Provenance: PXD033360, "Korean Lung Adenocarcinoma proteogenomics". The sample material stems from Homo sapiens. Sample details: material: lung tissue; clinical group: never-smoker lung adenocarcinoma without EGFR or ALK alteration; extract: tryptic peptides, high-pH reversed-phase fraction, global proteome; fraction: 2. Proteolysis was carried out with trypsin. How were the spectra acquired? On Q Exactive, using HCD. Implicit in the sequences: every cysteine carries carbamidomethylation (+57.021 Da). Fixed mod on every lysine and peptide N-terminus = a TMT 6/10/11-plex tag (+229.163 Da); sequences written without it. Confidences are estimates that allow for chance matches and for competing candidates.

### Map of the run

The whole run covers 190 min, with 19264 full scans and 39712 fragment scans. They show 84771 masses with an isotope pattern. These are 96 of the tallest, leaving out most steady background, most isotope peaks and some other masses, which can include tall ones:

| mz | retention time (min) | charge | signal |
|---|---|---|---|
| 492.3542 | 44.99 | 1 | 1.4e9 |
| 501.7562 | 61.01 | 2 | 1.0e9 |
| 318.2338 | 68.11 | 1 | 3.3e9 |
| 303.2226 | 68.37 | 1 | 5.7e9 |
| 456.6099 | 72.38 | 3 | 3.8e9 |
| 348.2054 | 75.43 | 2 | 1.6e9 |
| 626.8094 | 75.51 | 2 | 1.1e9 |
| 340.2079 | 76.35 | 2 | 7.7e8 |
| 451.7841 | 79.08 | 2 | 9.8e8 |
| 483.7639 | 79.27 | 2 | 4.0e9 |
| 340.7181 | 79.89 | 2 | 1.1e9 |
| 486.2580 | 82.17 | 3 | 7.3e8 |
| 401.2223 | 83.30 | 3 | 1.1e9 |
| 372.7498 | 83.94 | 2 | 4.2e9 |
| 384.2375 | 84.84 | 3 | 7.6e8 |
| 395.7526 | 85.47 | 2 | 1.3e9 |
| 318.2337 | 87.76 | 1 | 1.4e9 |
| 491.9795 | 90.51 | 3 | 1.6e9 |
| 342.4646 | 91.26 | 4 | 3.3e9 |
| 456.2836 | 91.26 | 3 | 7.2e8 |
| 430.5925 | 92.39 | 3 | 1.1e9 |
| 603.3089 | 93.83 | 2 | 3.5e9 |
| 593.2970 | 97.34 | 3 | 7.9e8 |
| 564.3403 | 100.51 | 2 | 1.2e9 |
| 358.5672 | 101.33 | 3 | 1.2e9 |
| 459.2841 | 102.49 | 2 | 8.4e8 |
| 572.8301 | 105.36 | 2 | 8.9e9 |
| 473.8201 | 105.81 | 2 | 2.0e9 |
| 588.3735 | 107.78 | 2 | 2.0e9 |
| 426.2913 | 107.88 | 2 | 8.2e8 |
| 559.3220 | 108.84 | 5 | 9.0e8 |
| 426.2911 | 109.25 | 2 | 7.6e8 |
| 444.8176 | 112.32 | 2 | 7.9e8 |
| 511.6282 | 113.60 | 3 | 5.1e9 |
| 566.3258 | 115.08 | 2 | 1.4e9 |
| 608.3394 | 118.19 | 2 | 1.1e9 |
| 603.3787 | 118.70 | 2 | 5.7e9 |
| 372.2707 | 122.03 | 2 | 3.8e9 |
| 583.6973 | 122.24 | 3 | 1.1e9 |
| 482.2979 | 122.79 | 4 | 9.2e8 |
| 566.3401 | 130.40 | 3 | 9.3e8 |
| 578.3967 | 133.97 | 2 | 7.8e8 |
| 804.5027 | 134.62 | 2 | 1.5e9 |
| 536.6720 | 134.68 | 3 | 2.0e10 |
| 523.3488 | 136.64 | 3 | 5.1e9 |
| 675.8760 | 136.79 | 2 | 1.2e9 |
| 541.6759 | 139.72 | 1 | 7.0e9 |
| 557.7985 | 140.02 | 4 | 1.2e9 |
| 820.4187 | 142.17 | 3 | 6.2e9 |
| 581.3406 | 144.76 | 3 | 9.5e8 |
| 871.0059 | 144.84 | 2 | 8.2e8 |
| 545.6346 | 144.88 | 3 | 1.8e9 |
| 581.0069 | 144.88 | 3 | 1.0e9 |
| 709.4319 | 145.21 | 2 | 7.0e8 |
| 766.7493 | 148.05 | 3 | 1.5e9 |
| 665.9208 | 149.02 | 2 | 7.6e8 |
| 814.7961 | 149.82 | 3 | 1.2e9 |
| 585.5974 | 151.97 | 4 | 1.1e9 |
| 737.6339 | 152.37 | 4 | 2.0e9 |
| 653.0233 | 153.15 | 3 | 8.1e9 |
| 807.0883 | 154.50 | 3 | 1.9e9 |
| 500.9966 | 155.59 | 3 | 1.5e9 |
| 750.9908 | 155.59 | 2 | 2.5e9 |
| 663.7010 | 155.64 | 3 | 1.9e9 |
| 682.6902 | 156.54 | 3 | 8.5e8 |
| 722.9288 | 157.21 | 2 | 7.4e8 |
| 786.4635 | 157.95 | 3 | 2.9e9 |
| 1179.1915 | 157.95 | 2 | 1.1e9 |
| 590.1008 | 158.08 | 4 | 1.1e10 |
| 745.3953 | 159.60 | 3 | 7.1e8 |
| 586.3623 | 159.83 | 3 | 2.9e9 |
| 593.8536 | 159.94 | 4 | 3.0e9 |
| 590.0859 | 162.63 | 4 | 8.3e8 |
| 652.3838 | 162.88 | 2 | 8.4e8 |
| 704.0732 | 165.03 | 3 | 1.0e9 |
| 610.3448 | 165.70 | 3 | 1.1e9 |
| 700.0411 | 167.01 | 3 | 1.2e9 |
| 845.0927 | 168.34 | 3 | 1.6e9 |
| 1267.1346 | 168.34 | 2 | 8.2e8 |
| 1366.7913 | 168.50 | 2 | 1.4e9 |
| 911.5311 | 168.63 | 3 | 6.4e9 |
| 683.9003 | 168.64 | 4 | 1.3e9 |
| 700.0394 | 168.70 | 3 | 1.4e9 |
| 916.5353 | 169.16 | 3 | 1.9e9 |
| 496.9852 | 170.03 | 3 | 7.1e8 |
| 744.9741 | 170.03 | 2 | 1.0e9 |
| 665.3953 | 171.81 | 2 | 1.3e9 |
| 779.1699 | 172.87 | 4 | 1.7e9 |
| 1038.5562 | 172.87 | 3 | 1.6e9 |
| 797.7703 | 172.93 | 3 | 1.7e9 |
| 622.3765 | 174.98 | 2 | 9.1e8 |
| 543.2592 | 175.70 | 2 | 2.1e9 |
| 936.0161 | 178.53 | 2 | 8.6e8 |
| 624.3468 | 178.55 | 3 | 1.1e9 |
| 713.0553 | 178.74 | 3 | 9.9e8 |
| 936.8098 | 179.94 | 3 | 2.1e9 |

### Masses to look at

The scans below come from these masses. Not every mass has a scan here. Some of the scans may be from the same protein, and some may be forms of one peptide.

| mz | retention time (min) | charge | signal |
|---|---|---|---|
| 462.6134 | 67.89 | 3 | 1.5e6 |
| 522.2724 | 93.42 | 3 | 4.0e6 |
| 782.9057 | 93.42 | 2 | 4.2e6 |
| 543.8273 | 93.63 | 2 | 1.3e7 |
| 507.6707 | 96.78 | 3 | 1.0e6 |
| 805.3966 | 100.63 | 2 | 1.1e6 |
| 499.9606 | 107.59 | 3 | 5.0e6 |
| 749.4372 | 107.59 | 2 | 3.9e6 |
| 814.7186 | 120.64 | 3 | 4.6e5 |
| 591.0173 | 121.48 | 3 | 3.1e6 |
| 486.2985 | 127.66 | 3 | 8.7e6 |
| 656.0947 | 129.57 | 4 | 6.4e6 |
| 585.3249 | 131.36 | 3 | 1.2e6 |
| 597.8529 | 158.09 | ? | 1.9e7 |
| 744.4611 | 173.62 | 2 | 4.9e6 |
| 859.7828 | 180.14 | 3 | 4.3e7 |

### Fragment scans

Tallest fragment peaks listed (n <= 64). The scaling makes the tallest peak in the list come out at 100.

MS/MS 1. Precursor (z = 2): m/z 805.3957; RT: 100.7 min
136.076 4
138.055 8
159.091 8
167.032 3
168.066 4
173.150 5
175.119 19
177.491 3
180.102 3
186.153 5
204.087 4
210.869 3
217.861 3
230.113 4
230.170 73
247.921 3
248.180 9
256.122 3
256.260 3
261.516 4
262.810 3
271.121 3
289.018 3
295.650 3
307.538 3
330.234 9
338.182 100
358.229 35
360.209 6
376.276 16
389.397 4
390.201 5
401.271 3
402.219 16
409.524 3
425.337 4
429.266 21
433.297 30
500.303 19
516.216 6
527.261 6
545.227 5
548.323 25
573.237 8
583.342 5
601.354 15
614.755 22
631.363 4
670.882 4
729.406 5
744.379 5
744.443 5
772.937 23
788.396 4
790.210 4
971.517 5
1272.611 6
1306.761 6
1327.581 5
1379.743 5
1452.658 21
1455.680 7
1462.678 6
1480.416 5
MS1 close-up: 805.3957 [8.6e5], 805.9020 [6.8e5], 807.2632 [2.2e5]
Match: QAATQQNWDYR - 99%
Fragment assignments: imm. Y = 136.08; imm. W = 159.09; y1 = 175.12; whole tag = 230.17; a1 = 330.23; y2 = 338.18; b1 = 358.23; a2 = 401.27; b2 = 429.27; b3 = 500.30; b4-H2O = 583.34; b4 = 601.35; b5 = 729.41; b7 = 971.52; b9 = 1272.61

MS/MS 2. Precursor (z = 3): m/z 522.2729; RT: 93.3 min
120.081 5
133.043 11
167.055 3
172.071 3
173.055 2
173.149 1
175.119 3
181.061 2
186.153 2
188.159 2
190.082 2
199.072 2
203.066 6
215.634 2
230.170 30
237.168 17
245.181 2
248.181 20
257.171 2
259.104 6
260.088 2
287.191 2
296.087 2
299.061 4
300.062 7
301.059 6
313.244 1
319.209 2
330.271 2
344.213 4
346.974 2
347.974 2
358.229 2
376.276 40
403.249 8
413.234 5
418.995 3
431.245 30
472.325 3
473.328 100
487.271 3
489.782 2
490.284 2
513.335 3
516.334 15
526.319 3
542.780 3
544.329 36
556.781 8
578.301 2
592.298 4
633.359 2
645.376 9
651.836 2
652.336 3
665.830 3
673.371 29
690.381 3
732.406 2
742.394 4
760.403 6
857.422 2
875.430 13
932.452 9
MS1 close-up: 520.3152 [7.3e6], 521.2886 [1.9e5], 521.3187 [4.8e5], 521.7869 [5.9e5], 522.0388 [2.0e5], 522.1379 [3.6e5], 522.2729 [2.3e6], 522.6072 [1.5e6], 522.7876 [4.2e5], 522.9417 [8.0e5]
Match: GGSLESDGCPK - 99%
Fragment assignments: imm. C(cam) = 133.04; int(DG) = 173.06; int(SD) = 203.07; whole tag = 230.17; y2^2 = 237.17; int(SDG) = 260.09; b1 = 287.19; b2 = 344.21; y1 = 376.28; a3 = 403.25; b3-H2O = 413.23; b3 = 431.25; y2 = 473.33; a4 = 516.33; b4-H2O = 526.32; b4 = 544.33; y3 = 633.36; a5 = 645.38; b5 = 673.37; y4 = 690.38; a6 = 732.41; b6-H2O = 742.39; b6 = 760.40; b7-H2O = 857.42; b7 = 875.43; b8 = 932.45

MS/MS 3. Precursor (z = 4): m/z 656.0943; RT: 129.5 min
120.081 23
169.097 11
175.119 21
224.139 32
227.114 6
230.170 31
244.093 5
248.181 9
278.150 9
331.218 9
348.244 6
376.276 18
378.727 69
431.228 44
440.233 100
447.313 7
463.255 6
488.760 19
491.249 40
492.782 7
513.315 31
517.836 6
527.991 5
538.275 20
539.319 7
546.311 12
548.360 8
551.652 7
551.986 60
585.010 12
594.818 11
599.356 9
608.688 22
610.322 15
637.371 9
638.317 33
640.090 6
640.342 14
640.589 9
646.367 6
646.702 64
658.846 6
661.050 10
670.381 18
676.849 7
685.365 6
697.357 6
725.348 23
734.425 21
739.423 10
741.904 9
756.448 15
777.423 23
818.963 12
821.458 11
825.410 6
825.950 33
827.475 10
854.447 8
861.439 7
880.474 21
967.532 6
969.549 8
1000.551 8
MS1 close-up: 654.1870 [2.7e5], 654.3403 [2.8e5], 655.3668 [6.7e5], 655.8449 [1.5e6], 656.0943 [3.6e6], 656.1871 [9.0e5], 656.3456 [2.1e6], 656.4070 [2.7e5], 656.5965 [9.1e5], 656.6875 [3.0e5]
Match: TCFSM[Oxidation]VPALQQELDSRPQLR - 90%
Fragment assignments: imm. F = 120.08; y1 = 175.12; whole tag = 230.17; b1 = 331.22; y6^2 = 378.73; a2 = 463.26; b2 = 491.25; y8^2 = 492.78; y4 = 513.32; a3 = 610.32; b3 = 638.32; precursor-CH4SO^4 = 640.09; precursor-CH4SO^4+i = 640.34; precursor-CH4SO^4+2i = 640.59; y11-NH3^2 = 676.85; y11^2 = 685.37; a4 = 697.36; b4 = 725.35; y6-NH3 = 739.42; y12^2 = 741.90; y6 = 756.45; y13^2 = 777.42; y14^2 = 825.95; y7-NH3 = 854.45; y8-NH3 = 967.53

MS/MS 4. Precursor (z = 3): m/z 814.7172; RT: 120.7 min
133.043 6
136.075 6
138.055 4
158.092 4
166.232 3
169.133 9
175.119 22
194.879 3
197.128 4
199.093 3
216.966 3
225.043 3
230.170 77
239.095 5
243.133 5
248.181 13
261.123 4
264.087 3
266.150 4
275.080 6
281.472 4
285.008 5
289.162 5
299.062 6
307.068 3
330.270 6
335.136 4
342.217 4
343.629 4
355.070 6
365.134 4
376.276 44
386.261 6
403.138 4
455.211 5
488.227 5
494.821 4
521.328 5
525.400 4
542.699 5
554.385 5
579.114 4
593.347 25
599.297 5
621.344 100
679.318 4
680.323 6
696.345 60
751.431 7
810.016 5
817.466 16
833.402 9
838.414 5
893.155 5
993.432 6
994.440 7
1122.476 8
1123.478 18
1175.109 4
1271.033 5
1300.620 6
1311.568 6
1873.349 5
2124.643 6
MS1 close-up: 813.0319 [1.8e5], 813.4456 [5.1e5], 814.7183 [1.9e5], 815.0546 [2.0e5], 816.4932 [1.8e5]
Match: unassigned

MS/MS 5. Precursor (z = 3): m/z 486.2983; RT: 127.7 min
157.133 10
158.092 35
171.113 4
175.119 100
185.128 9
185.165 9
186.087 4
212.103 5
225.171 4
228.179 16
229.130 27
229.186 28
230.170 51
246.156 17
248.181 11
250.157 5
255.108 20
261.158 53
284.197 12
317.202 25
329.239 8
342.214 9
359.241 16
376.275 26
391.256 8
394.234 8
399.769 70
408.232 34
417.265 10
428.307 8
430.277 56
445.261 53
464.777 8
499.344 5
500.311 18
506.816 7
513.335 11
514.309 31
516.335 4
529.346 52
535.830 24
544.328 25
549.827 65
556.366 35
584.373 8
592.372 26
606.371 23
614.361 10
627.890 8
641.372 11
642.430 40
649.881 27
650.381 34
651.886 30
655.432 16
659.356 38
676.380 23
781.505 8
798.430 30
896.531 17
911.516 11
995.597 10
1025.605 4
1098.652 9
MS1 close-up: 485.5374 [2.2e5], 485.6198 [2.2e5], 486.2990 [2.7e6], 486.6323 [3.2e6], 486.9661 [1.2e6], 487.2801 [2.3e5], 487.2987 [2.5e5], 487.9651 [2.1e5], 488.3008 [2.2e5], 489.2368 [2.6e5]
Match: SQVDRLVALAR - 99%
Fragment assignments: int(AL-CO) = 157.13; y1-NH3 = 158.09; int(VA) = 171.11; y1 = 175.12; int(AL) = 185.13; y2-NH3 = 229.13; whole tag = 230.17; y2 = 246.16; int(LVA) = 284.20; b1 = 317.20; y3-NH3 = 342.21; y3 = 359.24; y7-NH3^2 = 391.26; y7^2 = 399.77; b5^2 = 408.23; a2 = 417.27; y4 = 430.28; b2 = 445.26; b6^2 = 464.78; y9^2 = 506.82; b7^2 = 514.31; a3 = 516.34; y5 = 529.35; b3 = 544.33; b8^2 = 549.83; b9^2 = 606.37; y6 = 642.43; b4 = 659.36; y7-NH3 = 781.51; b5-NH3 = 798.43; y8-NH3 = 896.53; b6-NH3 = 911.52; y9-NH3 = 995.60; b8 = 1098.65

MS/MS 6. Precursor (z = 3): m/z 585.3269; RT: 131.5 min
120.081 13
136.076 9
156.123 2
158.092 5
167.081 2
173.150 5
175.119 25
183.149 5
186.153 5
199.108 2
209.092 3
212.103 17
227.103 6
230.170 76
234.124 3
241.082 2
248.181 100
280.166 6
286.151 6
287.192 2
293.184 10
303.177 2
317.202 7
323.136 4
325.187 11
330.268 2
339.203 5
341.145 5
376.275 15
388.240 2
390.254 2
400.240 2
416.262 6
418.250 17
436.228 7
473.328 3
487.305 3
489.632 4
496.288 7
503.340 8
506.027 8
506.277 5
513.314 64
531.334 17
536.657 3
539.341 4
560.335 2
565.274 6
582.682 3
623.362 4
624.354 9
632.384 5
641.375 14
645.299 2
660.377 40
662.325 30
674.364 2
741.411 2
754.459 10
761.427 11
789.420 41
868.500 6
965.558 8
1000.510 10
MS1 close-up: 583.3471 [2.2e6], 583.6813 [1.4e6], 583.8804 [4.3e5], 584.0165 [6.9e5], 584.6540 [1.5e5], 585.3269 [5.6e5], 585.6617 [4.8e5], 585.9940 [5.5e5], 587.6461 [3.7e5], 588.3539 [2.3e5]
Match: STLEEPNLQPLQR - 99%
Fragment assignments: y1-NH3 = 158.09; y1 = 175.12; int(EP-CO) = 199.11; int(EP-H2O) = 209.09; int(PN) = 212.10; int(EP) = 227.10; whole tag = 230.17; y2-NH3 = 286.15; y2 = 303.18; b1 = 317.20; int(EPN-H2O) = 323.14; int(PNL) = 325.19; int(LQP) = 339.20; int(EPN) = 341.15; a2 = 390.25; b2-H2O = 400.24; y3 = 416.26; b2 = 418.25; y4-NH3 = 496.29; a3 = 503.34; y4 = 513.31; b3 = 531.33; a4 = 632.38; y5 = 641.38; b4 = 660.38; y6 = 754.46; a5 = 761.43; b5 = 789.42; y7 = 868.50; y8 = 965.56; b7 = 1000.51

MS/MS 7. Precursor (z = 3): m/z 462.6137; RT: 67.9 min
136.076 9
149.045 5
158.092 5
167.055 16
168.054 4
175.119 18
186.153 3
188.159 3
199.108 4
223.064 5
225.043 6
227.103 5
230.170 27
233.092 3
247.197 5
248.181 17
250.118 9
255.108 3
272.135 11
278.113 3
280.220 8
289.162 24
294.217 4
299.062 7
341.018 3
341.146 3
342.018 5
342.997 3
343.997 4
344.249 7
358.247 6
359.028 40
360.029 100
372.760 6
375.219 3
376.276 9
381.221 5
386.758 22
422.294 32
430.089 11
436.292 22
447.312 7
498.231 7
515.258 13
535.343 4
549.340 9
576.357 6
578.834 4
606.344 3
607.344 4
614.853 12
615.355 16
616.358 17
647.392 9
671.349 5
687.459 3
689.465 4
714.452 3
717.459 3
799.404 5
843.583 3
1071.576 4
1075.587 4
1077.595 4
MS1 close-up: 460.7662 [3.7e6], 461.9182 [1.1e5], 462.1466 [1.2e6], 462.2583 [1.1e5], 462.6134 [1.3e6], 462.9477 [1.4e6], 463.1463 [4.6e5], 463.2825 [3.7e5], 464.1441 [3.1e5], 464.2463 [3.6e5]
Match: KQGVPENR - 99%
Fragment assignments: y1-NH3 = 158.09; y1 = 175.12; whole tag = 230.17; y2-NH3 = 272.14; y2 = 289.16; b1^2 = 294.22; int(PEN) = 341.15; b2^2 = 358.25; b3^2 = 386.76; b4^2 = 436.29; y4-NH3 = 498.23; y4 = 515.26; b6^2 = 549.34; y6 = 671.35; y7 = 799.40

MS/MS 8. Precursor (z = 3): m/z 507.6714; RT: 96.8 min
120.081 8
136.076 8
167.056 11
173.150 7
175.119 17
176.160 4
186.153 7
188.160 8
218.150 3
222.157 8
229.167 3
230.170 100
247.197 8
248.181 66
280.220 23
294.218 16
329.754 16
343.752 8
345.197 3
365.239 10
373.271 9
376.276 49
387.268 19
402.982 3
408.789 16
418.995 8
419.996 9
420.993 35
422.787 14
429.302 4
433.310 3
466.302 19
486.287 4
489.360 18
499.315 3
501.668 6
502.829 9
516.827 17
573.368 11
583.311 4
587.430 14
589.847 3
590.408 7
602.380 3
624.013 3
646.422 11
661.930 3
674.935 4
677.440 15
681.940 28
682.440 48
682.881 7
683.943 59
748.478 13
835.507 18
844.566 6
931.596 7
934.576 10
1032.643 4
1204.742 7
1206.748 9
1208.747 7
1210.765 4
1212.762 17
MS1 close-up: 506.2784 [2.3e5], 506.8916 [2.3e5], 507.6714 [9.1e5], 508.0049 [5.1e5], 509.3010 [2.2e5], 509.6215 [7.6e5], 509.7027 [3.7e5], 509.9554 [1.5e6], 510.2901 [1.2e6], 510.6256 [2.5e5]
Match: KVSASTLK - 99%
Fragment assignments: whole tag = 230.17; b1^2 = 294.22; b2^2 = 343.75; y1 = 376.28; b3^2 = 387.27; b4^2 = 422.79; b5^2 = 466.30; y2 = 489.36; precursor-H2O^3 = 501.67; b6^2 = 516.83; b7^2 = 573.37; b1 = 587.43; y3 = 590.41; y4 = 677.44; y5 = 748.48; y6 = 835.51; b4 = 844.57; b5 = 931.60; y7 = 934.58; b6 = 1032.64

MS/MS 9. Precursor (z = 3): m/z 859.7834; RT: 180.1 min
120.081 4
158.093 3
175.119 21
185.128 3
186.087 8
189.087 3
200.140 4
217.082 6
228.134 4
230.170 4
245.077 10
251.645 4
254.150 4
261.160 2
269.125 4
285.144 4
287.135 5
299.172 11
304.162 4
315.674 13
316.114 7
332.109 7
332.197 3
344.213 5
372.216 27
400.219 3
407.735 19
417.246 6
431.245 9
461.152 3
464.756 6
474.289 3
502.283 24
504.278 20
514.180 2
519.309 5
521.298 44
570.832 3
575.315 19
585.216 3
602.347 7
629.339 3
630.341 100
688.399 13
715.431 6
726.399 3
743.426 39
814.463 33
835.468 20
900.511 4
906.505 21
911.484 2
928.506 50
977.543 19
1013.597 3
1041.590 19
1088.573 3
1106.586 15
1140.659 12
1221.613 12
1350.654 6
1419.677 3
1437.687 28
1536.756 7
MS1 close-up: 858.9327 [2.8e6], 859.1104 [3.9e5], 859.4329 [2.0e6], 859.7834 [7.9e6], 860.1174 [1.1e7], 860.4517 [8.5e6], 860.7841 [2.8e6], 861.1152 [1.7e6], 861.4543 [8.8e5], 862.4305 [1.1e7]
Match: NSAQIANLVSEDEAAFLASLER - 99%
Fragment assignments: imm. F = 120.08; y1-NH3 = 158.09; y1 = 175.12; int(IA) = 185.13; int(AN) = 186.09; int(SE-CO) = 189.09; int(NL-CO) = 200.14; int(SE) = 217.08; int(NL) = 228.13; whole tag = 230.17; int(ED) = 245.08; int(FL) = 261.16; y2-NH3 = 287.14; int(IAN) = 299.17; y2 = 304.16; int(DEA) = 316.11; int(SED) = 332.11; int(AFL) = 332.20; b1 = 344.21; y3-NH3 = 400.22; y3 = 417.25; b2 = 431.25; int(SEDE) = 461.15; a3 = 474.29; b3 = 502.28; y4 = 504.28; y5 = 575.32; a4 = 602.35; b4 = 630.34; y6 = 688.40; a5 = 715.43; b5-NH3 = 726.40; b5 = 743.43; b6 = 814.46; y7 = 835.47; a7 = 900.51; y8 = 906.51; b7-NH3 = 911.48; b7 = 928.51; y9 = 977.54; a8 = 1013.60; b8 = 1041.59; y10-H2O = 1088.57; y10 = 1106.59; b9 = 1140.66; y11 = 1221.61; y12 = 1350.65; y13-H2O = 1419.68; y13 = 1437.69; y14 = 1536.76

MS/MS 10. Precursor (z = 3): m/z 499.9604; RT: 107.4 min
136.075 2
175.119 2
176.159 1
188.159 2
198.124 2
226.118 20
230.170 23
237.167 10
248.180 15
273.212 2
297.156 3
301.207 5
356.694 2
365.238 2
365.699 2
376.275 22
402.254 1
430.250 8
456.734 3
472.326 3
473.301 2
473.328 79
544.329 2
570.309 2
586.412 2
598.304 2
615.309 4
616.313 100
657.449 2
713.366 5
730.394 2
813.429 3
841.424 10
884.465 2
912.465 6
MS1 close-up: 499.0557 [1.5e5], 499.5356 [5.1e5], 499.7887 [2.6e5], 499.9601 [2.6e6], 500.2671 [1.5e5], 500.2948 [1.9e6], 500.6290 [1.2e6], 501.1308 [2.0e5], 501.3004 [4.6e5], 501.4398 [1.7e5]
Match: AEADPQAIPK - 99%
Fragment assignments: int(PQ-CO) = 198.12; int(PQ) = 226.12; whole tag = 230.17; y2^2 = 237.17; a1 = 273.21; int(PQA) = 297.16; b1 = 301.21; y1 = 376.28; a2 = 402.25; b2 = 430.25; y2 = 473.33; y3 = 586.41; b4-H2O = 598.30; b4 = 616.31; y4 = 657.45; b5 = 713.37; a6 = 813.43; b6 = 841.42; a7 = 884.47; b7 = 912.47

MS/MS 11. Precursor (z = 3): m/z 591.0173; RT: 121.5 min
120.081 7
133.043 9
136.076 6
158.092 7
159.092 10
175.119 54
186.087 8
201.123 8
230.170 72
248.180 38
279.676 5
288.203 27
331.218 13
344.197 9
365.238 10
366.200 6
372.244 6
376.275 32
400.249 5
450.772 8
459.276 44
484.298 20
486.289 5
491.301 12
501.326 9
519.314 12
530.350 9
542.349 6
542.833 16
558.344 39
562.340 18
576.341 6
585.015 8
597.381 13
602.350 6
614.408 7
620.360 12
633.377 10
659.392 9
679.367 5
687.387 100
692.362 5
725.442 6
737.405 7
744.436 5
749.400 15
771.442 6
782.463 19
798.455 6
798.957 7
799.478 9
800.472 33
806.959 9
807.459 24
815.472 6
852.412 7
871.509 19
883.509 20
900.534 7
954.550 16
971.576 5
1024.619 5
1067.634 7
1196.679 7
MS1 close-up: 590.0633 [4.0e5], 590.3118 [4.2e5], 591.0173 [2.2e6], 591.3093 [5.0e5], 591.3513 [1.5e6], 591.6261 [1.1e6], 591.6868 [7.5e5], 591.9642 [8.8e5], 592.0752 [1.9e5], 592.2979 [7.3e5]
Match: TQVELATGQLGLRR - 98%
Fragment assignments: y1-NH3 = 158.09; y1 = 175.12; int(GQ) = 186.09; whole tag = 230.17; b1 = 331.22; y7^2 = 400.25; y8^2 = 450.77; b2 = 459.28; y4-NH3 = 484.30; y9^2 = 486.29; y4 = 501.33; a3 = 530.35; y10^2 = 542.83; b3 = 558.34; precursor-H2O^3 = 585.02; y5-NH3 = 597.38; y5 = 614.41; a4 = 659.39; b4 = 687.39; y6-NH3 = 725.44; b5-H2O = 782.46; b5 = 800.47; b6 = 871.51; y8-NH3 = 883.51; y8 = 900.53; b7-H2O = 954.55; y9 = 971.58; y10-NH3 = 1067.63; y11-NH3 = 1196.68

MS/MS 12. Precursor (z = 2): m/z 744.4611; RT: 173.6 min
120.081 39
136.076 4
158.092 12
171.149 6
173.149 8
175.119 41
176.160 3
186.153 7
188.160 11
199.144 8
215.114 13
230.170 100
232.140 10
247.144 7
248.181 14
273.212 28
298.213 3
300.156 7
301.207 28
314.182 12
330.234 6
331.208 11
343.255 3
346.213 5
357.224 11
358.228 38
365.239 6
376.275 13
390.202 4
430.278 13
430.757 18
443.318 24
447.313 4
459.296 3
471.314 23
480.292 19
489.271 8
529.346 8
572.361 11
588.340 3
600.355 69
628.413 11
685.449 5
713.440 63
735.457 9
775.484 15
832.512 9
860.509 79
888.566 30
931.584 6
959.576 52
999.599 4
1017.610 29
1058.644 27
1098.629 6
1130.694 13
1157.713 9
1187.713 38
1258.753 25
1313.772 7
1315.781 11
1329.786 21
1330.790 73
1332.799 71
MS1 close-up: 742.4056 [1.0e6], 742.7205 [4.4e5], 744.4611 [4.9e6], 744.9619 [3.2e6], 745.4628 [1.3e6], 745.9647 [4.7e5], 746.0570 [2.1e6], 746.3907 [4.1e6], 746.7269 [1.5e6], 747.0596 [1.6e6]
Match: AGIEIFVVVVGR - 99%
Fragment assignments: imm. F = 120.08; y1-NH3 = 158.09; int(VV-CO) = 171.15; y1 = 175.12; int(VV) = 199.14; y2-NH3 = 215.11; whole tag = 230.17; y2 = 232.14; int(FV) = 247.14; a1 = 273.21; int(VVV) = 298.21; int(GIE) = 300.16; b1 = 301.21; y3-NH3 = 314.18; a2 = 330.23; y3 = 331.21; int(FVV) = 346.21; b2 = 358.23; int(EIF) = 390.20; y4 = 430.28; a3 = 443.32; int(IFVV) = 459.30; b3 = 471.31; int(EIFV) = 489.27; y5 = 529.35; a4 = 572.36; b4 = 600.36; y6 = 628.41; a5 = 685.45; b5 = 713.44; precursor-H2O^2 = 735.46; y7 = 775.48; a6 = 832.51; b6 = 860.51; y8 = 888.57; a7 = 931.58; b7 = 959.58; y9-H2O = 999.60; y9 = 1017.61; b8 = 1058.64; y10 = 1130.69; b9 = 1157.71; y11 = 1187.71

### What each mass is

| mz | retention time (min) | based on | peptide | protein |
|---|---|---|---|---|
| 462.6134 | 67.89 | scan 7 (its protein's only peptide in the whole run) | KQGVPENR | ATP2B4 (rests on one peptide) |
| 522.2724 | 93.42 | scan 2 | GGSLESDGCPK | MECP2 |
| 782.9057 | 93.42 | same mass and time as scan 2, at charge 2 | GGSLESDGCPK | MECP2 |
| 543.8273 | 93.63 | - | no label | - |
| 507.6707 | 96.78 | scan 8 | KVSASTLK | ZNF638 |
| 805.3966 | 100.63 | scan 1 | QAATQQNWDYR | DCAF11 |
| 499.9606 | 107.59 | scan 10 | AEADPQAIPK | MECP2 |
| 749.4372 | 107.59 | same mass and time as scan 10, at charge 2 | AEADPQAIPK | MECP2 |
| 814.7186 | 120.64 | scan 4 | no label | - |
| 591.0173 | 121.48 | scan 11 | TQVELATGQLGLRR | DCAF11 |
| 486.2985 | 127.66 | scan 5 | SQVDRLVALAR | ISOC2 |
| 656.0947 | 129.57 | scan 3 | TCFSM[Oxidation]VPALQQELDSRPQLR | ISOC2 |
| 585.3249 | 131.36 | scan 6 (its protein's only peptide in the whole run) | STLEEPNLQPLQR | CCDC80 (rests on one peptide) |
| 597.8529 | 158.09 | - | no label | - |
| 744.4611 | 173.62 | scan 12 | AGIEIFVVVVGR | COL6A1 |
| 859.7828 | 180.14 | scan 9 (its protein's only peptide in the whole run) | NSAQIANLVSEDEAAFLASLER | AARS2 (rests on one peptide) |

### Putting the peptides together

- Scans 1 and 11: 2 peptides of DDB1- and CUL4-associated factor 11 (DCAF11, Q8TEB1). These scans cover residues 111-124 and 398-408 of its 546 residues.
- Scans 2 and 10: 2 peptides of Methyl-CpG-binding protein 2 (MECP2, P51608). These scans cover residues 257-266 and 421-431 of its 486 residues.
- Scans 3 and 5: 2 peptides of Isochorismatase domain-containing protein 2 (ISOC2, Q96AB3). These scans cover residues 83-102 and 140-150 of its 205 residues.